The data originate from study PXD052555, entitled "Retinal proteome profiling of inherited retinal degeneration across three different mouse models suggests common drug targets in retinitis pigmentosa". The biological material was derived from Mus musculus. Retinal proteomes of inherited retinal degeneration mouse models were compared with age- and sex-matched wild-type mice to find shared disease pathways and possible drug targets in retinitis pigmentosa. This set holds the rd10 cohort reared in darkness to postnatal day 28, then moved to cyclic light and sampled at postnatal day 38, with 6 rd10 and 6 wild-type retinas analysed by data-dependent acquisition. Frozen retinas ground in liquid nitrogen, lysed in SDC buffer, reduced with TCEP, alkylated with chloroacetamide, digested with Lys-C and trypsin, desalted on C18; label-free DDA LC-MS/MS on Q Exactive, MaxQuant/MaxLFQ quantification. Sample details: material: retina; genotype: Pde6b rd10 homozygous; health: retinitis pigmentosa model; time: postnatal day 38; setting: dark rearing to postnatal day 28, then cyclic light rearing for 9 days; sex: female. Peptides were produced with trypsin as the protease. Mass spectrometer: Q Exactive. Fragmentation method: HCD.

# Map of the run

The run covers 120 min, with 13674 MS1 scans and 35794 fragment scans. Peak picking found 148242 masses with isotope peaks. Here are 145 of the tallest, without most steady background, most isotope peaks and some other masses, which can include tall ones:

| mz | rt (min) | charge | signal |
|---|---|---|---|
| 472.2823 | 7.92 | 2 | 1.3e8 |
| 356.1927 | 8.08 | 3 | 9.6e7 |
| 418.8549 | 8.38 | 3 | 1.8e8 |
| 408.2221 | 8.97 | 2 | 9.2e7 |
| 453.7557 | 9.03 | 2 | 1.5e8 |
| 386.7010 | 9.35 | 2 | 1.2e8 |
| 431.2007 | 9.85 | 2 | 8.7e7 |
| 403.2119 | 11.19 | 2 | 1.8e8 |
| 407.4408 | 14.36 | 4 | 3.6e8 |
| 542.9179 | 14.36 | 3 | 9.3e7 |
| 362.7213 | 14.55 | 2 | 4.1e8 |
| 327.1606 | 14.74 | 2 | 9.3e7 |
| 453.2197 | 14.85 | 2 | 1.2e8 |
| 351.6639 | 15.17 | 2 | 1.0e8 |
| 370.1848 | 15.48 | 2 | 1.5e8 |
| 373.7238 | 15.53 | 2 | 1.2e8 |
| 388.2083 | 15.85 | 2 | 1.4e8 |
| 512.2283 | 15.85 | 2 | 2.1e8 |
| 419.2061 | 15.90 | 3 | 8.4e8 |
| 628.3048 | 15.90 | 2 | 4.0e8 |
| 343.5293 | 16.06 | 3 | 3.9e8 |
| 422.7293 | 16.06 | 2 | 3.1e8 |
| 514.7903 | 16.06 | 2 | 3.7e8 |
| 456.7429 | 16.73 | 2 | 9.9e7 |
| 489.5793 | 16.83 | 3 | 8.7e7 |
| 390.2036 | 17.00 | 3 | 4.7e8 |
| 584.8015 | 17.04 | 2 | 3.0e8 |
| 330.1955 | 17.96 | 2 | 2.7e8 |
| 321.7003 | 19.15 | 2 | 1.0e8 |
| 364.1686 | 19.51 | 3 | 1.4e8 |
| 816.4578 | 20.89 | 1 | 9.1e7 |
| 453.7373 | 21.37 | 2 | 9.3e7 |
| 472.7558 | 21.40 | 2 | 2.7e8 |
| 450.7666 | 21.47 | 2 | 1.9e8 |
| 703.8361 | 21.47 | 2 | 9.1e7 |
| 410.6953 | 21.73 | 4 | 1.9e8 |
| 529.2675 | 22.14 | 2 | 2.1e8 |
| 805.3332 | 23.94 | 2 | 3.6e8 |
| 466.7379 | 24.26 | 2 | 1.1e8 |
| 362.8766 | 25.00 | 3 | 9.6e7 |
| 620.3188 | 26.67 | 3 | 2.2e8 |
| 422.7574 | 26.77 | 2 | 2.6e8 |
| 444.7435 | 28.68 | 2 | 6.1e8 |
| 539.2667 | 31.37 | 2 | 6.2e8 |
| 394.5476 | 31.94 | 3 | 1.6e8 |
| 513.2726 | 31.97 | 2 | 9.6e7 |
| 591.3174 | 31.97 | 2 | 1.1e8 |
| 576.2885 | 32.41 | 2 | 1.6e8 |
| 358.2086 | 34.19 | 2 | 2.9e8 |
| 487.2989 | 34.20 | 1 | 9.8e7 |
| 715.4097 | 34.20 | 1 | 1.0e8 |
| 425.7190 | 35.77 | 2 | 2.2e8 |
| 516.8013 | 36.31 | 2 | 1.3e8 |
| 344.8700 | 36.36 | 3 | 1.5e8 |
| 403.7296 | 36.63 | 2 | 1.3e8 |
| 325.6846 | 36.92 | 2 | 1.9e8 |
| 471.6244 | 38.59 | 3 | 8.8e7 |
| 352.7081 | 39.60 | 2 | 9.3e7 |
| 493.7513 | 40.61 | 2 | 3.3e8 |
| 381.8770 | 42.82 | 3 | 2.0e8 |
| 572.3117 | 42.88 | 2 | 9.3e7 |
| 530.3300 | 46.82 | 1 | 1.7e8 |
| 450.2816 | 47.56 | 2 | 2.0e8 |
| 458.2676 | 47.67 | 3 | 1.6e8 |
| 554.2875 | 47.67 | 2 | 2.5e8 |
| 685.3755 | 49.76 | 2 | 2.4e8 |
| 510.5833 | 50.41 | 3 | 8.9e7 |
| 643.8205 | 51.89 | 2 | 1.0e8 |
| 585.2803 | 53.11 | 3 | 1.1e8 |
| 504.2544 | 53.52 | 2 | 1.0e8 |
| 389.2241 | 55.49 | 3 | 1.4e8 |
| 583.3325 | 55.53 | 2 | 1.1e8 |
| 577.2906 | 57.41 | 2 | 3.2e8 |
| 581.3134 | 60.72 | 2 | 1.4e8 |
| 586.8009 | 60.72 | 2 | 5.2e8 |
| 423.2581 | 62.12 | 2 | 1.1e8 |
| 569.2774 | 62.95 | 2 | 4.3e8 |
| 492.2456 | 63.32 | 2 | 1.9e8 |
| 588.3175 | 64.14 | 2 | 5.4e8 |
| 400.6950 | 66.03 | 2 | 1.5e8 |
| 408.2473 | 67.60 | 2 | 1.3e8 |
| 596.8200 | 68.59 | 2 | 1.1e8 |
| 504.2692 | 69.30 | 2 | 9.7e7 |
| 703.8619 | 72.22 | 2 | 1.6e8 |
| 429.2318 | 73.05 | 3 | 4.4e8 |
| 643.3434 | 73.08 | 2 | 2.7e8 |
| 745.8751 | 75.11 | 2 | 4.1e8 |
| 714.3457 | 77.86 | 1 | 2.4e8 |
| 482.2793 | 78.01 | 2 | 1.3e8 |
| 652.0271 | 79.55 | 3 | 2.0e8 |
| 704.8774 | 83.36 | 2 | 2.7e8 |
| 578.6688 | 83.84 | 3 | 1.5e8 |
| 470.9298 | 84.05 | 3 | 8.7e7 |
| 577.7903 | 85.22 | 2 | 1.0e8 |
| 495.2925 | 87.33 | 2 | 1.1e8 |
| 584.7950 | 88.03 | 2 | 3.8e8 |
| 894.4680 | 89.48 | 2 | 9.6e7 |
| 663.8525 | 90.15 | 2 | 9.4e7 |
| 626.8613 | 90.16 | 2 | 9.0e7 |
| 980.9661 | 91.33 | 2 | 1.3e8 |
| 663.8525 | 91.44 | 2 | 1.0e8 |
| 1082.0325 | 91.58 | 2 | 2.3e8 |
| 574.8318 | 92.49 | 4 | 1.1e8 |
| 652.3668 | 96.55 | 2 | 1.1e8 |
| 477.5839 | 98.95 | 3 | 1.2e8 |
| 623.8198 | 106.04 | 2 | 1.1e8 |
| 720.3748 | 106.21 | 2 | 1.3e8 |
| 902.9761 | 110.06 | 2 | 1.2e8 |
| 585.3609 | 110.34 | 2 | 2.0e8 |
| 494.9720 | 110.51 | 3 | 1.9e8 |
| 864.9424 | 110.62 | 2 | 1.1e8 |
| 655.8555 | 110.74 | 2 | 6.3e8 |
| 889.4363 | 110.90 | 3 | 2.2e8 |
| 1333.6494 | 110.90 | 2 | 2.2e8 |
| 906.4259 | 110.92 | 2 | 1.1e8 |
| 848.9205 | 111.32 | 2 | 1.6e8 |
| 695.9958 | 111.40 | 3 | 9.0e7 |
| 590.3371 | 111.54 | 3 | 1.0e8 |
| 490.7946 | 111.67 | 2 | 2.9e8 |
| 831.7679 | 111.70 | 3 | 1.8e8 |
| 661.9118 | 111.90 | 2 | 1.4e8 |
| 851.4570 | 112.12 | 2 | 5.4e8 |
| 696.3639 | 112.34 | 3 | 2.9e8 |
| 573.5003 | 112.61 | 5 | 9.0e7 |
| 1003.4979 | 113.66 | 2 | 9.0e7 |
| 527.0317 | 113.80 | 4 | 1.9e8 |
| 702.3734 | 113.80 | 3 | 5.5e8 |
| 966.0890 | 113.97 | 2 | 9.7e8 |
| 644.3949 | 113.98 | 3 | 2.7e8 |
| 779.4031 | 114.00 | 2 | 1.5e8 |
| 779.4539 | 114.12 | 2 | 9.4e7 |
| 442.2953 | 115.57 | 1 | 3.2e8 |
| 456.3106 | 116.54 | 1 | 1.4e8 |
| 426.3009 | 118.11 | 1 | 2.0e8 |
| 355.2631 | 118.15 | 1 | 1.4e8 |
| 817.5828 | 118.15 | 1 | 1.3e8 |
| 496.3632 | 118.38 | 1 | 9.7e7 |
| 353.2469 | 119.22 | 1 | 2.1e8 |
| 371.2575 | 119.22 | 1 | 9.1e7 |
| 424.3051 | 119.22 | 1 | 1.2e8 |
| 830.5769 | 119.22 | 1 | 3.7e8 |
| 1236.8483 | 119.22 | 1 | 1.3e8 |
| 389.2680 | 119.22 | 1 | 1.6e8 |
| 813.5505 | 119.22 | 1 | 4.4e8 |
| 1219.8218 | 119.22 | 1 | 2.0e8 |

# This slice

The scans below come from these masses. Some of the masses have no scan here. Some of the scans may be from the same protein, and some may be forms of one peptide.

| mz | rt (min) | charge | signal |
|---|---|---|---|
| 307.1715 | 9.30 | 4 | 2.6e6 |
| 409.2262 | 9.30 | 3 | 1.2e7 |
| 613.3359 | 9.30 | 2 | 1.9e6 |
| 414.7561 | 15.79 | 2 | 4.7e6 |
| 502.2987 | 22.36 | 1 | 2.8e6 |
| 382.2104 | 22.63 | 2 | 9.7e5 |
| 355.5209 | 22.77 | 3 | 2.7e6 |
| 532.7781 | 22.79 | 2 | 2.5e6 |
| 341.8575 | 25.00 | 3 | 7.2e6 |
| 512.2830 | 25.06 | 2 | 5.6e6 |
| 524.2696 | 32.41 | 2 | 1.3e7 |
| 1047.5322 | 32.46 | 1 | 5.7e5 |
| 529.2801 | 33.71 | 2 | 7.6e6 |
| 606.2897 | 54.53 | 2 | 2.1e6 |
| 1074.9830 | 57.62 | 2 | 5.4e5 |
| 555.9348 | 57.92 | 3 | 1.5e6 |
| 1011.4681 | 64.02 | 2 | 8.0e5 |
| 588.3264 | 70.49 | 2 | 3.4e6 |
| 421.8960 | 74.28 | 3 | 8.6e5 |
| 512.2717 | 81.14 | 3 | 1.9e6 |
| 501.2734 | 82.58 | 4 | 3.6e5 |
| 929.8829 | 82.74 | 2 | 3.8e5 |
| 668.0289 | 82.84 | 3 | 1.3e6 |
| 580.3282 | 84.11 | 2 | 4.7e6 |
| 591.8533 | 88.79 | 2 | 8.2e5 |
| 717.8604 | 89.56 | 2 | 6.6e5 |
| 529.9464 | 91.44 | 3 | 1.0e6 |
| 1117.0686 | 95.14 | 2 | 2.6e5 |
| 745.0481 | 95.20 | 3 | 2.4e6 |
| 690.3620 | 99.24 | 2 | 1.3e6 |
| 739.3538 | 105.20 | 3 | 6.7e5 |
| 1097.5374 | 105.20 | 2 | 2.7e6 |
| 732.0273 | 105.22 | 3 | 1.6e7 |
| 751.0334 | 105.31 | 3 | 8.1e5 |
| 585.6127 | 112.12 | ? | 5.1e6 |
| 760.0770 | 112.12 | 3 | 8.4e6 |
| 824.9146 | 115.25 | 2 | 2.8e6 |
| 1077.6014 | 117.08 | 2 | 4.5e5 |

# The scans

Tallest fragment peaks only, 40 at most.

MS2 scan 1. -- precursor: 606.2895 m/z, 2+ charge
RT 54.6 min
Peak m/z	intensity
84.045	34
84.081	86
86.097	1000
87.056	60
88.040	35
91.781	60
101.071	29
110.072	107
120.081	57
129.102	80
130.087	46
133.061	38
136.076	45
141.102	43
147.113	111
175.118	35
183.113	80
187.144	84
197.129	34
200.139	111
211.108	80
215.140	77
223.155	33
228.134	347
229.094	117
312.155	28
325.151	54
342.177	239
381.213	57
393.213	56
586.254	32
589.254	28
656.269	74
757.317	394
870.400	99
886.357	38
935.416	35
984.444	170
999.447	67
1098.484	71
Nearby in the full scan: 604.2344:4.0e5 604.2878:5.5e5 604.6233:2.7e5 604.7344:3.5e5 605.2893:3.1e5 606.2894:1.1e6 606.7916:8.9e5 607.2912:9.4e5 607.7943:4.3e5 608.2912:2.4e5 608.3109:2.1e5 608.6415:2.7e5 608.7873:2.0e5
Call: INNITC[Carbamidomethyl]DSFK, 99%
Identified fragments:
147.113	y_1
381.213	y_3
656.269	y_5
757.317	y_6
870.400	y_7
984.444	y_8
1098.484	y_9
228.134	b_2
342.177	b_3
129.102	y_1-H2O
130.087	y_1-NH3
211.108	b_2-NH3
325.151	b_3-NH3
200.139	a_2
187.144	int(IT-CO)
197.129	int(IT-H2O)
215.140	int(IT)
229.094	int(NN)
84.081	imm K-NH3
86.097	imm L/I
87.056	imm N
88.040	imm D
120.081	imm F

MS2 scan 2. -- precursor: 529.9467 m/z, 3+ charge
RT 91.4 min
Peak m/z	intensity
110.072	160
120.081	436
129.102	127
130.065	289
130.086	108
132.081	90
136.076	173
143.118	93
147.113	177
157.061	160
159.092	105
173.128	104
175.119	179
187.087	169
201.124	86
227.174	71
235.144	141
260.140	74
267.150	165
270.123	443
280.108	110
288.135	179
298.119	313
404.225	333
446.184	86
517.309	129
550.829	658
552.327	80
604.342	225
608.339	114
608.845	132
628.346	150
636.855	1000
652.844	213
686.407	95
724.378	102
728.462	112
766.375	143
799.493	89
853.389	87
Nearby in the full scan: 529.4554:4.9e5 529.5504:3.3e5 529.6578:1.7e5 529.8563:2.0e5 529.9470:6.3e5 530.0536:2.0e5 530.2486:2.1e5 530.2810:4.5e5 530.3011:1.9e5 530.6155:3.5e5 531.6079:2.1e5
Call: EWGDGIRGLSLSAAR, 99%
Identified fragments:
175.119	y_1
404.225	y_4
517.309	y_5
604.342	y_6
550.829	y_11^2
608.339	y_12^2
636.855	y_13^2
628.346	y_13-NH3^2
298.119	b_2-H2O
853.389	b_8-H2O
288.135	a_2
173.128	int(LS-CO)
201.124	int(LS)
159.092	imm W
608.845	y_12^2 iso1

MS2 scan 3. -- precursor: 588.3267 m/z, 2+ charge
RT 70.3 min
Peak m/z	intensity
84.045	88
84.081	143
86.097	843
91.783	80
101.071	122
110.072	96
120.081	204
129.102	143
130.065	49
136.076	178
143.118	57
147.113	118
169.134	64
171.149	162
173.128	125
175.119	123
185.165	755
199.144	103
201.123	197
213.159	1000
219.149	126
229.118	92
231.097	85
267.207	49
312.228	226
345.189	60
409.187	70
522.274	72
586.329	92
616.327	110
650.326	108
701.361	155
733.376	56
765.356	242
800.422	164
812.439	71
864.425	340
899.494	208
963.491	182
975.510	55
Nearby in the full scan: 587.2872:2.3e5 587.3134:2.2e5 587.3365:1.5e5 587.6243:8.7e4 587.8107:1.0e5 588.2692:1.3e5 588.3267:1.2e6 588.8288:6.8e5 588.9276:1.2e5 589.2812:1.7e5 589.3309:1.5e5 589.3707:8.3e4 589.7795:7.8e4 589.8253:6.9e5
Call: VLVVDQLSM[Oxidation]R, 99%
Identified fragments:
175.119	y_1
409.187	y_3
522.274	y_4
650.326	y_5
765.356	y_6
864.425	y_7
963.491	y_8
213.159	b_2
312.228	b_3
345.189	y_3-CH4SO
586.329	y_5-CH4SO
701.361	y_6-CH4SO
800.422	y_7-CH4SO
899.494	y_8-CH4SO
185.165	a_2
171.149	int(VV-CO)
173.128	int(LS-CO)
199.144	int(VV)
201.123	int(LS)
84.045	imm Q-NH3
86.097	imm L/I
101.071	imm Q

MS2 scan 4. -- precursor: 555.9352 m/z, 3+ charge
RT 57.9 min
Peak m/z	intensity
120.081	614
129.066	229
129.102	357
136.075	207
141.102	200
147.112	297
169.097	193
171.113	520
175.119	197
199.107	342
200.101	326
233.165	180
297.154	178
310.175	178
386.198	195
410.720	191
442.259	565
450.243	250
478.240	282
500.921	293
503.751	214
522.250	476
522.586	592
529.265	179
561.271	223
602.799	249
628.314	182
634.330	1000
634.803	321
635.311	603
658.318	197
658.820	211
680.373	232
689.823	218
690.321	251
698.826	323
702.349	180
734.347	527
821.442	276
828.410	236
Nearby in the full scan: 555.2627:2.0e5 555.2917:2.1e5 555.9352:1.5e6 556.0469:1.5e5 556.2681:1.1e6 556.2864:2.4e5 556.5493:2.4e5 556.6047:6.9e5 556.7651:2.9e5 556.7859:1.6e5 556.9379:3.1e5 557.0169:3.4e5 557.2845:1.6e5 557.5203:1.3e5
Call: TPAQFDADELRGAM[Oxidation]K, 99%
Identified fragments:
147.112	y_1
410.720	y_7^2
503.751	y_9^2
634.803	y_11^2
698.826	y_12^2
734.347	y_13^2
522.250	y_14^3
199.107	b_2
129.102	y_1-H2O
602.799	y_11-CH4SO^2
689.823	y_12-H2O^2
690.321	y_12-NH3^2
702.349	y_13-CH4SO^2
171.113	a_2
297.154	int(PAQ)
120.081	imm F
522.586	y_14^3 iso1

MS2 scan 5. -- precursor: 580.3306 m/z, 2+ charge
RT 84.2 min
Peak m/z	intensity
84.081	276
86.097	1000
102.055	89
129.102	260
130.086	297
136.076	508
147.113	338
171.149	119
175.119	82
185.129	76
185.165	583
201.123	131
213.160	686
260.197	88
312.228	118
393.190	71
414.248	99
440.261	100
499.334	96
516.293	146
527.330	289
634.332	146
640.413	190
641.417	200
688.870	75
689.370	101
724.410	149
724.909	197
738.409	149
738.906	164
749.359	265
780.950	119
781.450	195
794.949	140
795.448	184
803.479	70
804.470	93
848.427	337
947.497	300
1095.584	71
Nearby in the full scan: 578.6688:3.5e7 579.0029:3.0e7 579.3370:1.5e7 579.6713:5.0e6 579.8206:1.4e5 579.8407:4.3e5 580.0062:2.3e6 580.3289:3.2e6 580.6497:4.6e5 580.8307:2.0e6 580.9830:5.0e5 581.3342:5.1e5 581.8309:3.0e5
Relative to scan 3, this peptide measures about 15.99 Da lighter. Shared peaks include scan 3's b_2, b_3 and y_1. Shifted by that mass: that scan's y_3 to 393.190, y_5 to 634.332, y_6 to 749.359, y_7 to 848.427, y_8 to 947.497.
Call: VLVVDQLSMR, 99%
Identified fragments:
175.119	y_1
393.190	y_3
634.332	y_5
749.359	y_6
848.427	y_7
947.497	y_8
213.160	b_2
312.228	b_3
185.165	a_2
201.123	int(LS)
86.097	imm L/I

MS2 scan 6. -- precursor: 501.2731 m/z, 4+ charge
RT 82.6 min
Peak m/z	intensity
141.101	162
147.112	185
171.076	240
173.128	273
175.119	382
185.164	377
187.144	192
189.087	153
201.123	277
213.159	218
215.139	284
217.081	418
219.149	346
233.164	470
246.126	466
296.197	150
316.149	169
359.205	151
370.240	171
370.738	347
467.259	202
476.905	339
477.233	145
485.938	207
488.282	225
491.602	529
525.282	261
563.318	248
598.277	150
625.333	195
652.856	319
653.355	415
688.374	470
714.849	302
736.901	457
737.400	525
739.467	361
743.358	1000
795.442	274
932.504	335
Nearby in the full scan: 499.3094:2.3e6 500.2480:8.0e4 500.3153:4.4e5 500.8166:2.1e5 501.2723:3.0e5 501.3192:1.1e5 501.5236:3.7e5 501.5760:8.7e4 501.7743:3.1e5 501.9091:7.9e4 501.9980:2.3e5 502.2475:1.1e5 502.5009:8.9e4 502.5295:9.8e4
Call: TDVLTPAGTTIHGLHALER, 99%
Identified fragments:
175.119	y_1
488.282	y_4
625.333	y_5
795.442	y_7
932.504	y_8
652.856	y_12^2
688.374	y_13^2
736.901	y_14^2
491.602	y_14^3
525.282	y_15^3
217.081	b_2
316.149	b_3
189.087	a_2
653.355	y_12^2 iso1
737.400	y_14^2 iso1

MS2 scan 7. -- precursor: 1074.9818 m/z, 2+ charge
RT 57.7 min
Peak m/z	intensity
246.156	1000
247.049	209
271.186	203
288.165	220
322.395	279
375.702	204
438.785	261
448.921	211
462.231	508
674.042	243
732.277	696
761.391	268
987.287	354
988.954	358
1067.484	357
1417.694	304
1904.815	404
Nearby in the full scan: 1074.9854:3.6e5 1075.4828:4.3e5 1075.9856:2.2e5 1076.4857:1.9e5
Call: GDRC[Carbamidomethyl]QDLSVNQDLADTDAR, 90%
Identified fragments:
246.156	y_2
462.231	y_4
761.391	y_7
1417.694	y_13
988.954	y_17^2
732.277	b_6

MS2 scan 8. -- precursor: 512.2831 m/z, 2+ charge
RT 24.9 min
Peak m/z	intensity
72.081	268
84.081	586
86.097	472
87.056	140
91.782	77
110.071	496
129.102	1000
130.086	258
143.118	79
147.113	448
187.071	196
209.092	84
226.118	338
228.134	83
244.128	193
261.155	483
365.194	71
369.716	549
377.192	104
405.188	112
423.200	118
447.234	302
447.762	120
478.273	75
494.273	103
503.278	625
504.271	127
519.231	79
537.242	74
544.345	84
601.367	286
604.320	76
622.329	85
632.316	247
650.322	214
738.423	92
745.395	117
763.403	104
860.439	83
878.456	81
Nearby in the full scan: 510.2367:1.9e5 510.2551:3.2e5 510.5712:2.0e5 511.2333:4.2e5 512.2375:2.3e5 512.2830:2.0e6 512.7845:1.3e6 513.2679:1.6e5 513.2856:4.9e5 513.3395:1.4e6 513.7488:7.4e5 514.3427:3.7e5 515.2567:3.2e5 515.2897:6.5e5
Call: EGVHGGLINK, 99%
Identified fragments:
147.113	y_1
261.155	y_2
544.345	y_5
601.367	y_6
738.423	y_7
369.716	y_7^2
447.762	y_9^2
187.071	b_2
423.200	b_4
537.242	b_6
650.322	b_7
763.403	b_8
129.102	y_1-H2O
130.086	y_1-NH3
244.128	y_2-NH3
405.188	b_4-H2O
519.231	b_6-H2O
632.316	b_7-H2O
745.395	b_8-H2O
622.329	a_7
503.278	precursor-H2O^2
228.134	int(IN)
365.194	int(HGGL)
72.081	imm V
84.081	imm K-NH3
86.097	imm L/I
87.056	imm N
110.071	imm H

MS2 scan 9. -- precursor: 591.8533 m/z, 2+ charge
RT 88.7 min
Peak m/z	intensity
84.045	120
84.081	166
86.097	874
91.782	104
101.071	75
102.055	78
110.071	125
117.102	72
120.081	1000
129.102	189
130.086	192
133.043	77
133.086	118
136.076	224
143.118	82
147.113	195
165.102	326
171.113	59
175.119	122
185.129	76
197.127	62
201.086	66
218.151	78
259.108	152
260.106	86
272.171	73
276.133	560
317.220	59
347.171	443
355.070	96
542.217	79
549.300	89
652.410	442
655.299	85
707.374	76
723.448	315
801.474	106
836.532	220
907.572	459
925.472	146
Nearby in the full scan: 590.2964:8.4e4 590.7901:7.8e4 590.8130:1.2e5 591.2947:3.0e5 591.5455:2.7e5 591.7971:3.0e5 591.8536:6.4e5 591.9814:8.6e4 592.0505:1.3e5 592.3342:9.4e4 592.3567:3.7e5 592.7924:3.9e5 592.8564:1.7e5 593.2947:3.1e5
Call: FQAIAPLAVPR, 99%
Identified fragments:
175.119	y_1
272.171	y_2
652.410	y_6
723.448	y_7
836.532	y_8
907.572	y_9
276.133	b_2
347.171	b_3
259.108	b_2-NH3
143.118	int(AV-CO)
171.113	int(AV)
185.129	int(AI)
197.127	int(VP)
84.045	imm Q-NH3
86.097	imm L/I
101.071	imm Q
120.081	imm F

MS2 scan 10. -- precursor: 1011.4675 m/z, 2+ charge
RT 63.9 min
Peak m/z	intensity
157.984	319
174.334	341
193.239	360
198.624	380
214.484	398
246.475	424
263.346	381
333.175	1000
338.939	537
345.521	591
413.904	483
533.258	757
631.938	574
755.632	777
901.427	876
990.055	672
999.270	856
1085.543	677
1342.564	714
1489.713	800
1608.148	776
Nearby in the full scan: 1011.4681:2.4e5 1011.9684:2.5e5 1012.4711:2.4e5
Call: LC[Carbamidomethyl]RVEQDLAMGTDAEGEK, 60% / anything else, 40%
Identified fragments:
333.175	y_3
533.258	y_5
901.427	b_7
1085.543	b_9

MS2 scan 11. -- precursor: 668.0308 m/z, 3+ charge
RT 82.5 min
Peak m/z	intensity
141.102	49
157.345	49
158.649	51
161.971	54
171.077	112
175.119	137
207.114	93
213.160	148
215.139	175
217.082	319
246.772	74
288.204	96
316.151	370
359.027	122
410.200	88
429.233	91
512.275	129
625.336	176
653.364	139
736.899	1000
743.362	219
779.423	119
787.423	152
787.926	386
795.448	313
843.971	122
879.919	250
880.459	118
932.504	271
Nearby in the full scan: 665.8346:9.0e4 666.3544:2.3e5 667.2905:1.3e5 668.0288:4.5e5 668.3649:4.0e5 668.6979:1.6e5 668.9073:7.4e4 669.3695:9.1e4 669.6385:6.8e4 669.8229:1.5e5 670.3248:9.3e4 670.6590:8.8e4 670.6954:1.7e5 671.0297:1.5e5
The same neutral mass as scan 6, at another charge and at about the same time. The peaks in common include scan 6's b_2, b_3, y_1, y_5, y_7, y_8 and y_14^2.
Call: TDVLTPAGTTIHGLHALER, 90%
Identified fragments:
175.119	y_1
625.336	y_5
795.448	y_7
932.504	y_8
736.899	y_14^2
787.423	y_15^2
843.971	y_16^2
217.082	b_2
316.151	b_3
429.233	b_4
512.275	b_5-H2O
213.160	int(VL)
215.139	int(LT)

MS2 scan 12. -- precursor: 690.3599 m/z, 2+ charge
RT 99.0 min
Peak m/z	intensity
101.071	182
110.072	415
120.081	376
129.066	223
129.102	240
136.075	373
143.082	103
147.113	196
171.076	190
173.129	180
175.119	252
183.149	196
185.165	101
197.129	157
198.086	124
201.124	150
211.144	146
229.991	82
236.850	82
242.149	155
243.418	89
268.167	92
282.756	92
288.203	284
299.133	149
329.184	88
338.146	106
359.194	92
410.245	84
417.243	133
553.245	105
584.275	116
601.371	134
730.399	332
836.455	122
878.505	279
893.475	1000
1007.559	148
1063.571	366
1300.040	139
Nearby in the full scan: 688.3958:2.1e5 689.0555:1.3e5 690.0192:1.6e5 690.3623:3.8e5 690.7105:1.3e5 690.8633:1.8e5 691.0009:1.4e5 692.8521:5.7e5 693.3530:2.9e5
Call: GASTGIYEALELR, 99%
Identified fragments:
175.119	y_1
288.203	y_2
417.243	y_3
601.371	y_5
730.399	y_6
893.475	y_7
1063.571	y_9
129.066	b_2
198.086	b_3-H2O
299.133	b_4-H2O
101.071	a_2
359.194	int(STGI)
136.075	imm Y

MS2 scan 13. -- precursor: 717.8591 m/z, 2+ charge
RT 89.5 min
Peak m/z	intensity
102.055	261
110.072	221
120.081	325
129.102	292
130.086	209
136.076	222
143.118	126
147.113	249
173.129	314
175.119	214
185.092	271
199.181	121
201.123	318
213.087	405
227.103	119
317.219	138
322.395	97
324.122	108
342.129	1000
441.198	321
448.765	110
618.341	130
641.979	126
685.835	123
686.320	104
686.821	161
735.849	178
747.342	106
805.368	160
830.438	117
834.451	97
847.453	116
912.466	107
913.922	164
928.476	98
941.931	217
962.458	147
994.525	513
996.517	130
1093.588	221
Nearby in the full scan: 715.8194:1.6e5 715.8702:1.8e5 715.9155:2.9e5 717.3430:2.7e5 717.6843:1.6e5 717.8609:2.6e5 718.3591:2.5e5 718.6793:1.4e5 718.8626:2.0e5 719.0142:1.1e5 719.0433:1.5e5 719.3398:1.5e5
Call: DPEVFQTVSDGLK, 99%
Identified fragments:
147.113	y_1
317.219	y_3
618.341	y_6
847.453	y_8
994.525	y_9
1093.588	y_10
213.087	b_2
342.129	b_3
441.198	b_4
129.102	y_1-H2O
130.086	y_1-NH3
324.122	b_3-H2O
185.092	a_2
173.129	int(TV-CO)
201.123	int(TV)
227.103	int(PE)
102.055	imm E
120.081	imm F

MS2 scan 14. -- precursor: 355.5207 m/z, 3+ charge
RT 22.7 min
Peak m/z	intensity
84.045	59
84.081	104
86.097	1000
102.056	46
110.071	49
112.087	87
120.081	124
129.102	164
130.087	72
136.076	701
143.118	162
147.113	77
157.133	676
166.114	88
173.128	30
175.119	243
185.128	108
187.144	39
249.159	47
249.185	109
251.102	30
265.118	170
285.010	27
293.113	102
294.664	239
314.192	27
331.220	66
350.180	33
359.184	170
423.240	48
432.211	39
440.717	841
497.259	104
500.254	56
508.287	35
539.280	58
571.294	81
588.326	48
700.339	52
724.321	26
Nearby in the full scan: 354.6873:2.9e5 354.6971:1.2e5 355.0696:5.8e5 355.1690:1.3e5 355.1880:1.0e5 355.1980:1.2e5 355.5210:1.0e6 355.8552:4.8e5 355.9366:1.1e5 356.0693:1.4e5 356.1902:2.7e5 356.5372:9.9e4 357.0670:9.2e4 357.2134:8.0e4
Call: ALYEAGERR, 99%
Identified fragments:
175.119	y_1
331.220	y_2
166.114	y_2^2
588.326	y_5
294.664	y_5^2
359.184	y_6^2
440.717	y_7^2
497.259	y_8^2
185.128	b_2
314.192	y_2-NH3
500.254	y_4-NH3
571.294	y_5-NH3
700.339	y_6-NH3
350.180	y_6-H2O^2
157.133	a_2
265.118	int(YE-CO)
293.113	int(YE)
84.045	imm E-H2O
86.097	imm L/I
102.056	imm E
112.087	imm R-NH3
136.076	imm Y

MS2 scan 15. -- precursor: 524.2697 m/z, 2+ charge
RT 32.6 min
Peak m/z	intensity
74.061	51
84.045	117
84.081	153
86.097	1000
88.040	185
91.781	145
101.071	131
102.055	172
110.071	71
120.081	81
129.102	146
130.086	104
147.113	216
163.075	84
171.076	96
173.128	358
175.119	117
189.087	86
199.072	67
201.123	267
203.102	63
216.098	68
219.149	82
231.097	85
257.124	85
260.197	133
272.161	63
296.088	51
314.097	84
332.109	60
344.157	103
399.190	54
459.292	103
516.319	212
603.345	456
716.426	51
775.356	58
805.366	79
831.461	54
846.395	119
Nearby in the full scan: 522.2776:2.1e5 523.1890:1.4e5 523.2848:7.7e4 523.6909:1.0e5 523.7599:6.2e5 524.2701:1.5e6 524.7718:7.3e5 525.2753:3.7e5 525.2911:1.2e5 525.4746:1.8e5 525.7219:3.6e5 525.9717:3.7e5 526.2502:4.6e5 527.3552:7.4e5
Call: ESDLSGAQIK, 99%
Identified fragments:
147.113	y_1
260.197	y_2
459.292	y_4
516.319	y_5
603.345	y_6
716.426	y_7
831.461	y_8
332.109	b_3
129.102	y_1-H2O
130.086	y_1-NH3
199.072	b_2-H2O
314.097	b_3-H2O
102.055	a_1
189.087	a_2
173.128	int(LS-CO)
201.123	int(LS)
216.098	int(SGA)
257.124	int(GAQ)
344.157	int(SGAQ)
84.045	imm E-H2O
84.081	imm K-NH3
86.097	imm L/I
88.040	imm D
101.071	imm Q

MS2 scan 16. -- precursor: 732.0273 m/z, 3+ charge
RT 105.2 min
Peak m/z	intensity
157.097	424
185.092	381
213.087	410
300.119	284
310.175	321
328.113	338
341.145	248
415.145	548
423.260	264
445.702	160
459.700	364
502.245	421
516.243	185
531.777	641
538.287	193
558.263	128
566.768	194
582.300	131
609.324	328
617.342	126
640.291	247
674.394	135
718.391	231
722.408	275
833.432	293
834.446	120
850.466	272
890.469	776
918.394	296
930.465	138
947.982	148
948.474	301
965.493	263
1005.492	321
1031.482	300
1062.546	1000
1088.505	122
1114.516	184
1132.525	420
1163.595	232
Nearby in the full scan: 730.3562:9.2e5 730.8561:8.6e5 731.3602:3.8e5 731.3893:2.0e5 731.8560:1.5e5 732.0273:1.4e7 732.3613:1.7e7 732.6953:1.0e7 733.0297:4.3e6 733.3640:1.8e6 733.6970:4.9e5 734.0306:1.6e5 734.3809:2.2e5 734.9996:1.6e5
Call: SPDDPSRYITPDQLADLYK, 99%
Identified fragments:
310.175	y_2
423.260	y_3
538.287	y_4
609.324	y_5
722.408	y_6
850.466	y_7
965.493	y_8
1062.546	y_9
531.777	y_9^2
1163.595	y_10
582.300	y_10^2
890.469	y_15^2
947.982	y_16^2
1005.492	y_17^2
185.092	b_2
300.119	b_3
415.145	b_4
918.394	b_8
459.700	b_8^2
1031.482	b_9
516.243	b_9^2
1132.525	b_10
566.768	b_10^2
833.432	y_7-NH3
948.474	y_8-NH3
1114.516	b_10-H2O
157.097	a_2
213.087	int(PD)
328.113	int(PDD)
341.145	int(PDQ)
617.342	int(PSRYI)
640.291	int(PDQLAD)
718.391	int(PSRYIT)

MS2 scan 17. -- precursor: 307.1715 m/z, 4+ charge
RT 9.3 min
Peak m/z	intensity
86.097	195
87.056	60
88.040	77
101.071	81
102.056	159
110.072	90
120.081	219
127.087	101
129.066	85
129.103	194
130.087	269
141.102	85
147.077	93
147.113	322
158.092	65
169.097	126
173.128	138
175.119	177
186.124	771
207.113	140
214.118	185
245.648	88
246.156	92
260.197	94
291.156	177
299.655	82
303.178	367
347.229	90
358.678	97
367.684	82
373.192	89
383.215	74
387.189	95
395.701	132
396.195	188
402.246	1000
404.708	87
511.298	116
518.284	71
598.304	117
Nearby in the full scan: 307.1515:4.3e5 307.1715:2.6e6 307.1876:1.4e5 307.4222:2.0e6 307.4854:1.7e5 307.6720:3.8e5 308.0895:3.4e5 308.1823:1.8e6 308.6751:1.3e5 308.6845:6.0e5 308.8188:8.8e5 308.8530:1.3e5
Call: QIRHESGASIK, 90%
Identified fragments:
147.113	y_1
260.197	y_2
347.229	y_3
404.708	b_7^2
129.103	y_1-H2O
130.087	y_1-NH3
518.284	b_4-NH3
367.684	b_6-NH3^2
395.701	b_7-H2O^2
396.195	b_7-NH3^2
101.071	a_1
86.097	imm L/I
102.056	imm E
110.072	imm H

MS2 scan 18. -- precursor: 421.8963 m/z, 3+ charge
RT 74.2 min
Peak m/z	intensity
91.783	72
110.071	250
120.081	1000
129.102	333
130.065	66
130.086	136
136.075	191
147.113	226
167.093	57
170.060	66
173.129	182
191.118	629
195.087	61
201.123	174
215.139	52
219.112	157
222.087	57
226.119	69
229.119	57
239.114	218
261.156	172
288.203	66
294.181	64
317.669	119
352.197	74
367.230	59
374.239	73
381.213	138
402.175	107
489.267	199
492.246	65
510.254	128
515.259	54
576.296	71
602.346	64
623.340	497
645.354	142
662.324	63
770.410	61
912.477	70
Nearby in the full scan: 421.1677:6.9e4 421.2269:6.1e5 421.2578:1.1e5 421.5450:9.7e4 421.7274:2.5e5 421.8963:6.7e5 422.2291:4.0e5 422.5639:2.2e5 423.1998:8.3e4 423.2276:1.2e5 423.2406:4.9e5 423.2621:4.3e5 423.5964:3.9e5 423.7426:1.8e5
Call: ITHYFIDLNK, 99%
Identified fragments:
147.113	y_1
261.156	y_2
374.239	y_3
489.267	y_4
602.346	y_5
912.477	y_7
215.139	b_2
352.197	b_3
515.259	b_4
662.324	b_5
129.102	y_1-H2O
130.086	y_1-NH3
201.123	int(ID-CO)
229.119	int(ID)
239.114	int(TH)
402.175	int(THY)
110.071	imm H
120.081	imm F
136.075	imm Y

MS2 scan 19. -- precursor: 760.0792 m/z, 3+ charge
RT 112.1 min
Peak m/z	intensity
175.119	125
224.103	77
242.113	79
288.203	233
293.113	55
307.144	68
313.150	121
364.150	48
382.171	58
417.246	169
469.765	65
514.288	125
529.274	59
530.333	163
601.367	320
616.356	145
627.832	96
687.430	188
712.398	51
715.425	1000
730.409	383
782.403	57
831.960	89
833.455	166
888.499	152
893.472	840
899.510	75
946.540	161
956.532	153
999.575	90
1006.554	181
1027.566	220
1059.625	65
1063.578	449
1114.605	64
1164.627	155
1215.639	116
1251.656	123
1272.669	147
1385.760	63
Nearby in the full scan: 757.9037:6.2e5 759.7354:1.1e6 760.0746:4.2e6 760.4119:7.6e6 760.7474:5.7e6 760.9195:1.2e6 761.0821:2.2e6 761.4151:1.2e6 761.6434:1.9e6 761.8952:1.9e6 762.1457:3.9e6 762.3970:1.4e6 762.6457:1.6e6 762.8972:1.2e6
Relative to scan 12, this peptide measures about 898.51 Da heavier. The peaks in common include that scan's y_1, y_2, y_3, y_5, y_6, y_7 and y_9. Moved by the same mass: scan 12's b_2 to 1027.566 (b_11 here).
Call: GLFRAAVPSGASTGIYEALELR, 99%
Identified fragments:
175.119	y_1
288.203	y_2
417.246	y_3
530.333	y_4
601.367	y_5
730.409	y_6
893.472	y_7
1006.554	y_8
1063.578	y_9
1164.627	y_10
1251.656	y_11
782.403	y_15^2
616.356	b_6
715.425	b_7
899.510	b_9
956.532	b_10
1027.566	b_11
514.288	b_11^2
1114.605	b_12
1215.639	b_13
1272.669	b_14
1385.760	b_15
712.398	y_6-H2O
469.765	b_10-H2O^2
627.832	b_14-H2O^2
687.430	a_7
999.575	a_11
224.103	int(PSG-H2O)
242.113	int(PSG)
293.113	int(YE)
313.150	int(PSGA)
364.150	int(YEA)

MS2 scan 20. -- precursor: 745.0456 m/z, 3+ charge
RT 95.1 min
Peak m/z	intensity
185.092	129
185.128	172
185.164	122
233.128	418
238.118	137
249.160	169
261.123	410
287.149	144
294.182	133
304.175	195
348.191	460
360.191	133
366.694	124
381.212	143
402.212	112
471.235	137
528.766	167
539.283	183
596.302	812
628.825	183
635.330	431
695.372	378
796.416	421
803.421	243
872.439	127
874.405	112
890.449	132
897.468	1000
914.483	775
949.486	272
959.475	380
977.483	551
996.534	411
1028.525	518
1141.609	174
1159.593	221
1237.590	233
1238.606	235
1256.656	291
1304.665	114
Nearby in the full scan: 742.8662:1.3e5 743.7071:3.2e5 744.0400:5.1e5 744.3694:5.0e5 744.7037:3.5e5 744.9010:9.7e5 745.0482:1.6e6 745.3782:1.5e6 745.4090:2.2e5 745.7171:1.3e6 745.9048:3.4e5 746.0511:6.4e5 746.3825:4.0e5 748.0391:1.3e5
Call: FRPSFPASSPYVTTVGGTSFK, 99%
Identified fragments:
294.182	y_2
381.212	y_3
539.283	y_5
596.302	y_6
695.372	y_7
348.191	y_7^2
796.416	y_8
897.468	y_9
996.534	y_10
1159.593	y_11
1256.656	y_12
628.825	y_12^2
304.175	b_2
635.330	b_5
366.694	b_6^2
803.421	b_7
402.212	b_7^2
890.449	b_8
977.483	b_9
1237.590	b_11
287.149	b_2-NH3
471.235	b_4-NH3
872.439	b_8-H2O
959.475	b_9-H2O
528.766	b_10-H2O^2
949.486	a_9
185.092	int(PS)
233.128	int(PY-CO)
261.123	int(PY)
360.191	int(PYV)
Probably co-isolated: LAYINPDLALEEK, 2+, precursor 744.90. Ions: b_2 185.128, y_8 914.483, y_9 1028.525, y_10 1141.609, y_11 1304.665

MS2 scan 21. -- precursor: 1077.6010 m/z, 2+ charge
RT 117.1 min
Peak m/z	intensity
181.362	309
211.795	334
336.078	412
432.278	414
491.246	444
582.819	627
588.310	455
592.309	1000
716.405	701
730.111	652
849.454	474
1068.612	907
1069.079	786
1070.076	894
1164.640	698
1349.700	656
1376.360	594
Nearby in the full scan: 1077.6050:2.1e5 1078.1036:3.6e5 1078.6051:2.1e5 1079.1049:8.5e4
Call: NPILERLAEQIATLC[Carbamidomethyl]ATLK, 60% / anything else, 40%
Identified fragments:
432.278	y_4
592.309	y_5
716.405	y_13^2
1164.640	b_10
582.819	b_10^2
1069.079	precursor-NH3^2

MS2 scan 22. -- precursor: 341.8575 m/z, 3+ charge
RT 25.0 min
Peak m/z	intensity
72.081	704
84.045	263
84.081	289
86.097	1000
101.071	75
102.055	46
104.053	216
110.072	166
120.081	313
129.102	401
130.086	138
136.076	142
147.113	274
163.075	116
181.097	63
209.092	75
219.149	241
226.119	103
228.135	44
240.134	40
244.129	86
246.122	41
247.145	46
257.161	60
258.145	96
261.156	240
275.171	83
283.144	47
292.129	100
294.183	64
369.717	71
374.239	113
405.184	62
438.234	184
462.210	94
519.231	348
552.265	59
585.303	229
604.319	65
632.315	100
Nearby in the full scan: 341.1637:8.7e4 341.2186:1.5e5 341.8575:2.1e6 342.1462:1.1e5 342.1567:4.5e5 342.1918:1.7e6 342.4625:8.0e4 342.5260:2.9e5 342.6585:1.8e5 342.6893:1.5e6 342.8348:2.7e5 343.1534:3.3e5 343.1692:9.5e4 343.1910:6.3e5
Same neutral mass as scan 8, at another charge and at about the same time. The peaks in common include scan 8's y_1, y_2 and y_7^2.
Call: EGVHGGLINK, 90%
Identified fragments:
147.113	y_1
261.156	y_2
374.239	y_3
369.717	y_7^2
129.102	y_1-H2O
130.086	y_1-NH3
244.129	y_2-NH3
405.184	b_4-H2O
462.210	b_5-H2O
519.231	b_6-H2O
632.315	b_7-H2O
102.055	a_1
258.145	a_3
228.135	int(IN)
72.081	imm V
84.045	imm E-H2O
84.081	imm K-NH3
86.097	imm L/I
110.072	imm H

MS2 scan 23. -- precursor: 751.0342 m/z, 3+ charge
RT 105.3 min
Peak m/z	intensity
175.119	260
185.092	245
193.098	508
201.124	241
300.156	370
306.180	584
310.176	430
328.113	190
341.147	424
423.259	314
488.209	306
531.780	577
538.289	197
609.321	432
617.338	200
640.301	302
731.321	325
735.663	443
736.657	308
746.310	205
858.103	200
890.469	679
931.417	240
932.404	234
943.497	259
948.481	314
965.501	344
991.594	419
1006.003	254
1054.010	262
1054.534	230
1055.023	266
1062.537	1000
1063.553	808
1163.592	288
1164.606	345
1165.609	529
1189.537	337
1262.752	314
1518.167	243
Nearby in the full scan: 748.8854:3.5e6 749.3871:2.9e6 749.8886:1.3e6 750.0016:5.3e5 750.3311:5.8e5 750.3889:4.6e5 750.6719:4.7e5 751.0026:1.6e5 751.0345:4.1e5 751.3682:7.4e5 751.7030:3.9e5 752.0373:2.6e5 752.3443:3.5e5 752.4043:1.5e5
Call: [Carbamidomethyl]-SPDDPSRYITPDQLADLYK, 40% / SPD[Carbamidomethyl]DPSRYITPDQLADLYK, 15% / SPDD[Carbamidomethyl]PSRYITPDQLADLYK, 15% / anything else, 30%
Identified fragments, taking the likeliest candidate:
310.176	y_2
423.259	y_3
538.289	y_4
609.321	y_5
965.501	y_8
1062.537	y_9
531.780	y_9^2
1163.592	y_10
890.469	y_15^2
1054.010	y_18^2
488.209	b_8^2
1189.537	b_10
948.481	y_8-NH3
300.156	int(LAD)
328.113	int(PDD)
341.147	int(PDQ)
617.338	int(PSRYI)

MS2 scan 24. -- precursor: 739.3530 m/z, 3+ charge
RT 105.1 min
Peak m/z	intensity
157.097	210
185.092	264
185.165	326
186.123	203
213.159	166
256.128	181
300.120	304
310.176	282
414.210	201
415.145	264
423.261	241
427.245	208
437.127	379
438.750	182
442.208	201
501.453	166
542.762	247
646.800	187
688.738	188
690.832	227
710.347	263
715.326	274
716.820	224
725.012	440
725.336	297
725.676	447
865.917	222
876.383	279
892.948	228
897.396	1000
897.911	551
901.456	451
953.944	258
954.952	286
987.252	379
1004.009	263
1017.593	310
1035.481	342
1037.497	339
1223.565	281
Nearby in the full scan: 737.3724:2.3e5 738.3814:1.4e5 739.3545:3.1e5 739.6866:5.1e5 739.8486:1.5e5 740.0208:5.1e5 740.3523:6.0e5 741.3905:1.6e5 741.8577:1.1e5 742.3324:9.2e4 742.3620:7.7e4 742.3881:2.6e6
Call: SPDDPSRYITPDQLADLYK with a sodium ion in place of a proton (+21.982 Da); the site is not settled, 40% / anything else, 60%
Identified fragments:
310.176	y_2
423.261	y_3
542.762	y_9^2
901.456	y_15^2
710.347	y_18^3
185.092	b_2
300.120	b_3
415.145	b_4
897.396	b_16^2
953.944	b_17^2
1035.481	b_18^2
892.948	y_15-NH3^2
157.097	a_2

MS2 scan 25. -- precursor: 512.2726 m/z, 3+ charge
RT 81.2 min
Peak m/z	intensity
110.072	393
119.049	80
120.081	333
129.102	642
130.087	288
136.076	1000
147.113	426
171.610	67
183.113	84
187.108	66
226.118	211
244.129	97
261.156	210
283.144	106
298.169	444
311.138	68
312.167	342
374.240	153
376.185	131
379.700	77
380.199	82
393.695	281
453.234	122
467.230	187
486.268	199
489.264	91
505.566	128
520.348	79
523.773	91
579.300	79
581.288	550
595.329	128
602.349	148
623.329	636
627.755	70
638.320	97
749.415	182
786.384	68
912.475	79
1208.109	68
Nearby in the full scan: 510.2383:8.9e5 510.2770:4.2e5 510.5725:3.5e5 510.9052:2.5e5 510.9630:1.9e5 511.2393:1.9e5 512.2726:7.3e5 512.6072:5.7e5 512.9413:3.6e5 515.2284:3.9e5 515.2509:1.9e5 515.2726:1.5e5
Against scan 18, this peptide measures about 271.13 Da heavier. Recurring here: scan 18's y_1, y_2, y_3, y_4, y_5 and y_7. Moved by the same mass: scan 18's b_2 to 486.268 (b_4 here), b_3 to 623.329 (b_5 here), b_4 to 786.384 (b_6 here).
Call: DRITHYFIDLNK, 99%
Identified fragments:
147.113	y_1
261.156	y_2
374.240	y_3
489.264	y_4
602.349	y_5
749.415	y_6
912.475	y_7
486.268	b_4
623.329	b_5
312.167	b_5^2
786.384	b_6
393.695	b_6^2
467.230	b_7^2
523.773	b_8^2
581.288	b_9^2
129.102	y_1-H2O
130.087	y_1-NH3
244.129	y_2-NH3
595.329	a_5
283.144	int(YF-CO)
311.138	int(YF)
376.185	int(FID)
110.072	imm H
120.081	imm F
136.076	imm Y

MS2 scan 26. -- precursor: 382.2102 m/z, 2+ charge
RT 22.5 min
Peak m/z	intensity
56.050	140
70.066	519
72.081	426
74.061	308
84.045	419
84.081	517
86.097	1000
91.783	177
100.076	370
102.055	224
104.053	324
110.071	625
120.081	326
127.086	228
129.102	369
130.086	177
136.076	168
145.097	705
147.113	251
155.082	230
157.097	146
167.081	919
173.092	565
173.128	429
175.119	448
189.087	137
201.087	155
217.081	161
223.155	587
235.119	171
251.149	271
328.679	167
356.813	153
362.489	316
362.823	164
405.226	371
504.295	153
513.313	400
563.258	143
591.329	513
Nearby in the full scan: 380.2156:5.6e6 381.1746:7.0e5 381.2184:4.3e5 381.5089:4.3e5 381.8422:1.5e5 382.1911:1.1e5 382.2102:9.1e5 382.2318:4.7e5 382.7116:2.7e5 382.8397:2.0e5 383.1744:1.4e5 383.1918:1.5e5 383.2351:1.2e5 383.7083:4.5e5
Call: ATSVMVR, 95%
Identified fragments:
175.119	y_1
405.226	y_3
504.295	y_4
591.329	y_5
173.092	b_2
155.082	b_2-H2O
145.097	a_2
72.081	imm V
74.061	imm T
104.053	imm M

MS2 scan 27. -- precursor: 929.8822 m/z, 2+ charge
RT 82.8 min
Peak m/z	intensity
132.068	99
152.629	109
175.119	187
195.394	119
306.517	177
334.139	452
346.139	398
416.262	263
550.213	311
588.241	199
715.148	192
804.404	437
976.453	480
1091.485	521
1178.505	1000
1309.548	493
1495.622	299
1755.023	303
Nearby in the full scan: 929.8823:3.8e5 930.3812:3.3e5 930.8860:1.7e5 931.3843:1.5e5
Call: DTFGEMSDGDMQEQLR, 99%
Identified fragments:
175.119	y_1
416.262	y_3
804.404	y_6
976.453	y_8
1091.485	y_9
1178.505	y_10
1309.548	y_11
1495.622	y_13
550.213	b_5
346.139	b_3-H2O
334.139	int(FGE)

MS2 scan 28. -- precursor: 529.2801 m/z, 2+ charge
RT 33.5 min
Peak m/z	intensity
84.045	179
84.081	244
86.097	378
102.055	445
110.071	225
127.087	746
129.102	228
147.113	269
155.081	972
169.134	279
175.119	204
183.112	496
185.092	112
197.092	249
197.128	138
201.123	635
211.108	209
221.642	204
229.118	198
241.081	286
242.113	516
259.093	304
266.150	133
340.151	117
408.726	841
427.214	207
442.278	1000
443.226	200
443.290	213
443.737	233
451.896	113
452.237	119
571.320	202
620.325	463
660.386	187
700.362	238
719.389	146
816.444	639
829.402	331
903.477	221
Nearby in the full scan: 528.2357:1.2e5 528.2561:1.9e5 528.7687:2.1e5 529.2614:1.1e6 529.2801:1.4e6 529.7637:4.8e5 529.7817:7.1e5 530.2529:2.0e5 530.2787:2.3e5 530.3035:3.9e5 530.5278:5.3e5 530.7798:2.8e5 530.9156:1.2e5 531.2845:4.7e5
Call: GPSPVSSEGIK, 99%
Identified fragments:
147.113	y_1
620.325	y_6
719.389	y_7
816.444	y_8
408.726	y_8^2
903.477	y_9
155.081	b_2
242.113	b_3
129.102	y_1-H2O
127.087	a_2
169.134	int(PV-CO)
185.092	int(PS)
197.128	int(PV)
84.045	imm E-H2O
84.081	imm K-NH3
86.097	imm L/I
102.055	imm E

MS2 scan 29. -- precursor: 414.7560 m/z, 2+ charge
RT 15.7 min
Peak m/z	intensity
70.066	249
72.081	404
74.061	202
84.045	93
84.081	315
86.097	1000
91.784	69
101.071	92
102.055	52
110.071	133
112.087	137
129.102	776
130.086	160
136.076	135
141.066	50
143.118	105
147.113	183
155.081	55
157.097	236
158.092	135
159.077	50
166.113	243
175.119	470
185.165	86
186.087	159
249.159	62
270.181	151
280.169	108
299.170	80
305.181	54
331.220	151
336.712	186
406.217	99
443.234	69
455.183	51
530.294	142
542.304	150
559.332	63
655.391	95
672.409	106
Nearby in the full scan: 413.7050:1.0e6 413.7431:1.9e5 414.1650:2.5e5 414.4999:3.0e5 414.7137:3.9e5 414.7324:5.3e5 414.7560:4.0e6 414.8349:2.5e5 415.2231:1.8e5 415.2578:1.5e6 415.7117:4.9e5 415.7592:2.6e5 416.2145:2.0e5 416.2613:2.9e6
Call: GVIVERR, 85% / anything else, 15%
Identified fragments:
175.119	y_1
331.220	y_2
559.332	y_4
280.169	y_4^2
672.409	y_5
336.712	y_5^2
157.097	b_2
270.181	b_3
158.092	y_1-NH3
443.234	y_3-NH3
542.304	y_4-NH3
655.391	y_5-NH3
129.102	a_2
72.081	imm V
84.045	imm E-H2O
86.097	imm L/I
102.055	imm E
112.087	imm R-NH3

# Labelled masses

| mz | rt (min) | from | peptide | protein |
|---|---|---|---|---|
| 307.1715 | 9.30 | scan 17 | QIRHESGASIK | Hnrnpk |
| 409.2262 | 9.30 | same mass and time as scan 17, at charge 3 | QIRHESGASIK | Hnrnpk |
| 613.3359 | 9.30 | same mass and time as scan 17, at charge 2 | QIRHESGASIK | Hnrnpk |
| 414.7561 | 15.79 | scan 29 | GVIVERR | Slc12a5 |
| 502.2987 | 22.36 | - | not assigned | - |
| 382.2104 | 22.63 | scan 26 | ATSVMVR | Hdhd2 |
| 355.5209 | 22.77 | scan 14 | ALYEAGERR | Anxa1 |
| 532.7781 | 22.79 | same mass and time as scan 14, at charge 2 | ALYEAGERR | Anxa1 |
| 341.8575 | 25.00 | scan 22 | EGVHGGLINK | Pfn1 |
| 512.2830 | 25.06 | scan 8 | EGVHGGLINK | Pfn1 |
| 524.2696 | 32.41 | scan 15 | ESDLSGAQIK | Lmnb1 |
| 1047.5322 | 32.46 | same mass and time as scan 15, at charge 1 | ESDLSGAQIK | Lmnb1 |
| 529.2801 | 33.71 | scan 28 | GPSPVSSEGIK | Slc12a5 |
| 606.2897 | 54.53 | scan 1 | INNITC[Carbamidomethyl]DSFK | Phyhipl |
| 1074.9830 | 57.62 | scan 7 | GDRC[Carbamidomethyl]QDLSVNQDLADTDAR | Anxa1 |
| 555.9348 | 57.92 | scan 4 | TPAQFDADELRGAM[Oxidation]K | Anxa1 |
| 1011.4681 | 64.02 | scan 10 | LC[Carbamidomethyl]RVEQDLAMGTDAEGEK (uncertain) | Stxbp1, if the peptide is right |
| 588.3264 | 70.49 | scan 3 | VLVVDQLSM[Oxidation]R | Stxbp1 |
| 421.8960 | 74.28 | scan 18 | ITHYFIDLNK | Phyhipl |
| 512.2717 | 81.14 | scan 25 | DRITHYFIDLNK | Phyhipl |
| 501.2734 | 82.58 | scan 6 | TDVLTPAGTTIHGLHALER | Pycr3 |
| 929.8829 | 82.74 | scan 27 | DTFGEMSDGDMQEQLR | Mxra7 |
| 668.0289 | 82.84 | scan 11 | TDVLTPAGTTIHGLHALER | Pycr3 |
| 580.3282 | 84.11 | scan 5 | VLVVDQLSMR | Stxbp1 |
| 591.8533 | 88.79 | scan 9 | FQAIAPLAVPR | Pitpnm1 |
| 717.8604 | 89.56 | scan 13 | DPEVFQTVSDGLK | Ehd3 |
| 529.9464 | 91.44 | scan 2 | EWGDGIRGLSLSAAR | Slc12a5 (or a close relative) |
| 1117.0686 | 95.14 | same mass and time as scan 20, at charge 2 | FRPSFPASSPYVTTVGGTSFK | Tpp1 |
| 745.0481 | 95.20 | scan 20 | FRPSFPASSPYVTTVGGTSFK | Tpp1 |
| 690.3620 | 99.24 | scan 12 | GASTGIYEALELR | Eno1 (or a close relative) |
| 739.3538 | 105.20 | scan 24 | SPDDPSRYITPDQLADLYK plus a sodium ion in place of a proton (+21.982 Da), site not determined (only a guess) | Eno1, if the peptide is right |
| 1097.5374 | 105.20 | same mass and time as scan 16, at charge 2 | SPDDPSRYITPDQLADLYK | Eno1 |
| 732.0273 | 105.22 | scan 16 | SPDDPSRYITPDQLADLYK | Eno1 |
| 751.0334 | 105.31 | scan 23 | [Carbamidomethyl]-SPDDPSRYITPDQLADLYK (only a guess) | Eno1, if the peptide is right |
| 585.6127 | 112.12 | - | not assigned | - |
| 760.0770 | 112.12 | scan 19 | GLFRAAVPSGASTGIYEALELR | Eno1 (or a close relative) |
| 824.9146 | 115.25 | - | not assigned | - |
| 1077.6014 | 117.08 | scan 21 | NPILERLAEQIATLC[Carbamidomethyl]ATLK (uncertain) | Stxbp1, if the peptide is right |

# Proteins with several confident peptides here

- Scans 1, 18 and 25: 3 peptides of Phytanoyl-CoA hydroxylase-interacting protein-like (Phyhipl, Q8BGT8). These scans cover residues 57-66 and 77-88 of its 375 residues.
- Scans 2, 28 and 29: 3 peptides of Solute carrier family 12 member 5 (Slc12a5, Q91V14). These scans cover residues 389-395, 663-677 and 1042-1052 of its 1138 residues. 1 of the peptides could also come from a close relative.
- Scans 4, 7 and 14: 3 peptides of Annexin A1 (Anxa1, P10107). These scans cover residues 114-128 and 186-213 of its 346 residues.
- Scans 12, 16 and 19: 3 peptides of Alpha-enolase (Eno1, P17182). These scans cover residues 29-50 and 263-281 of its 434 residues. 2 of the peptides could also come from a close relative. Scans 23 and 24 may belong here too.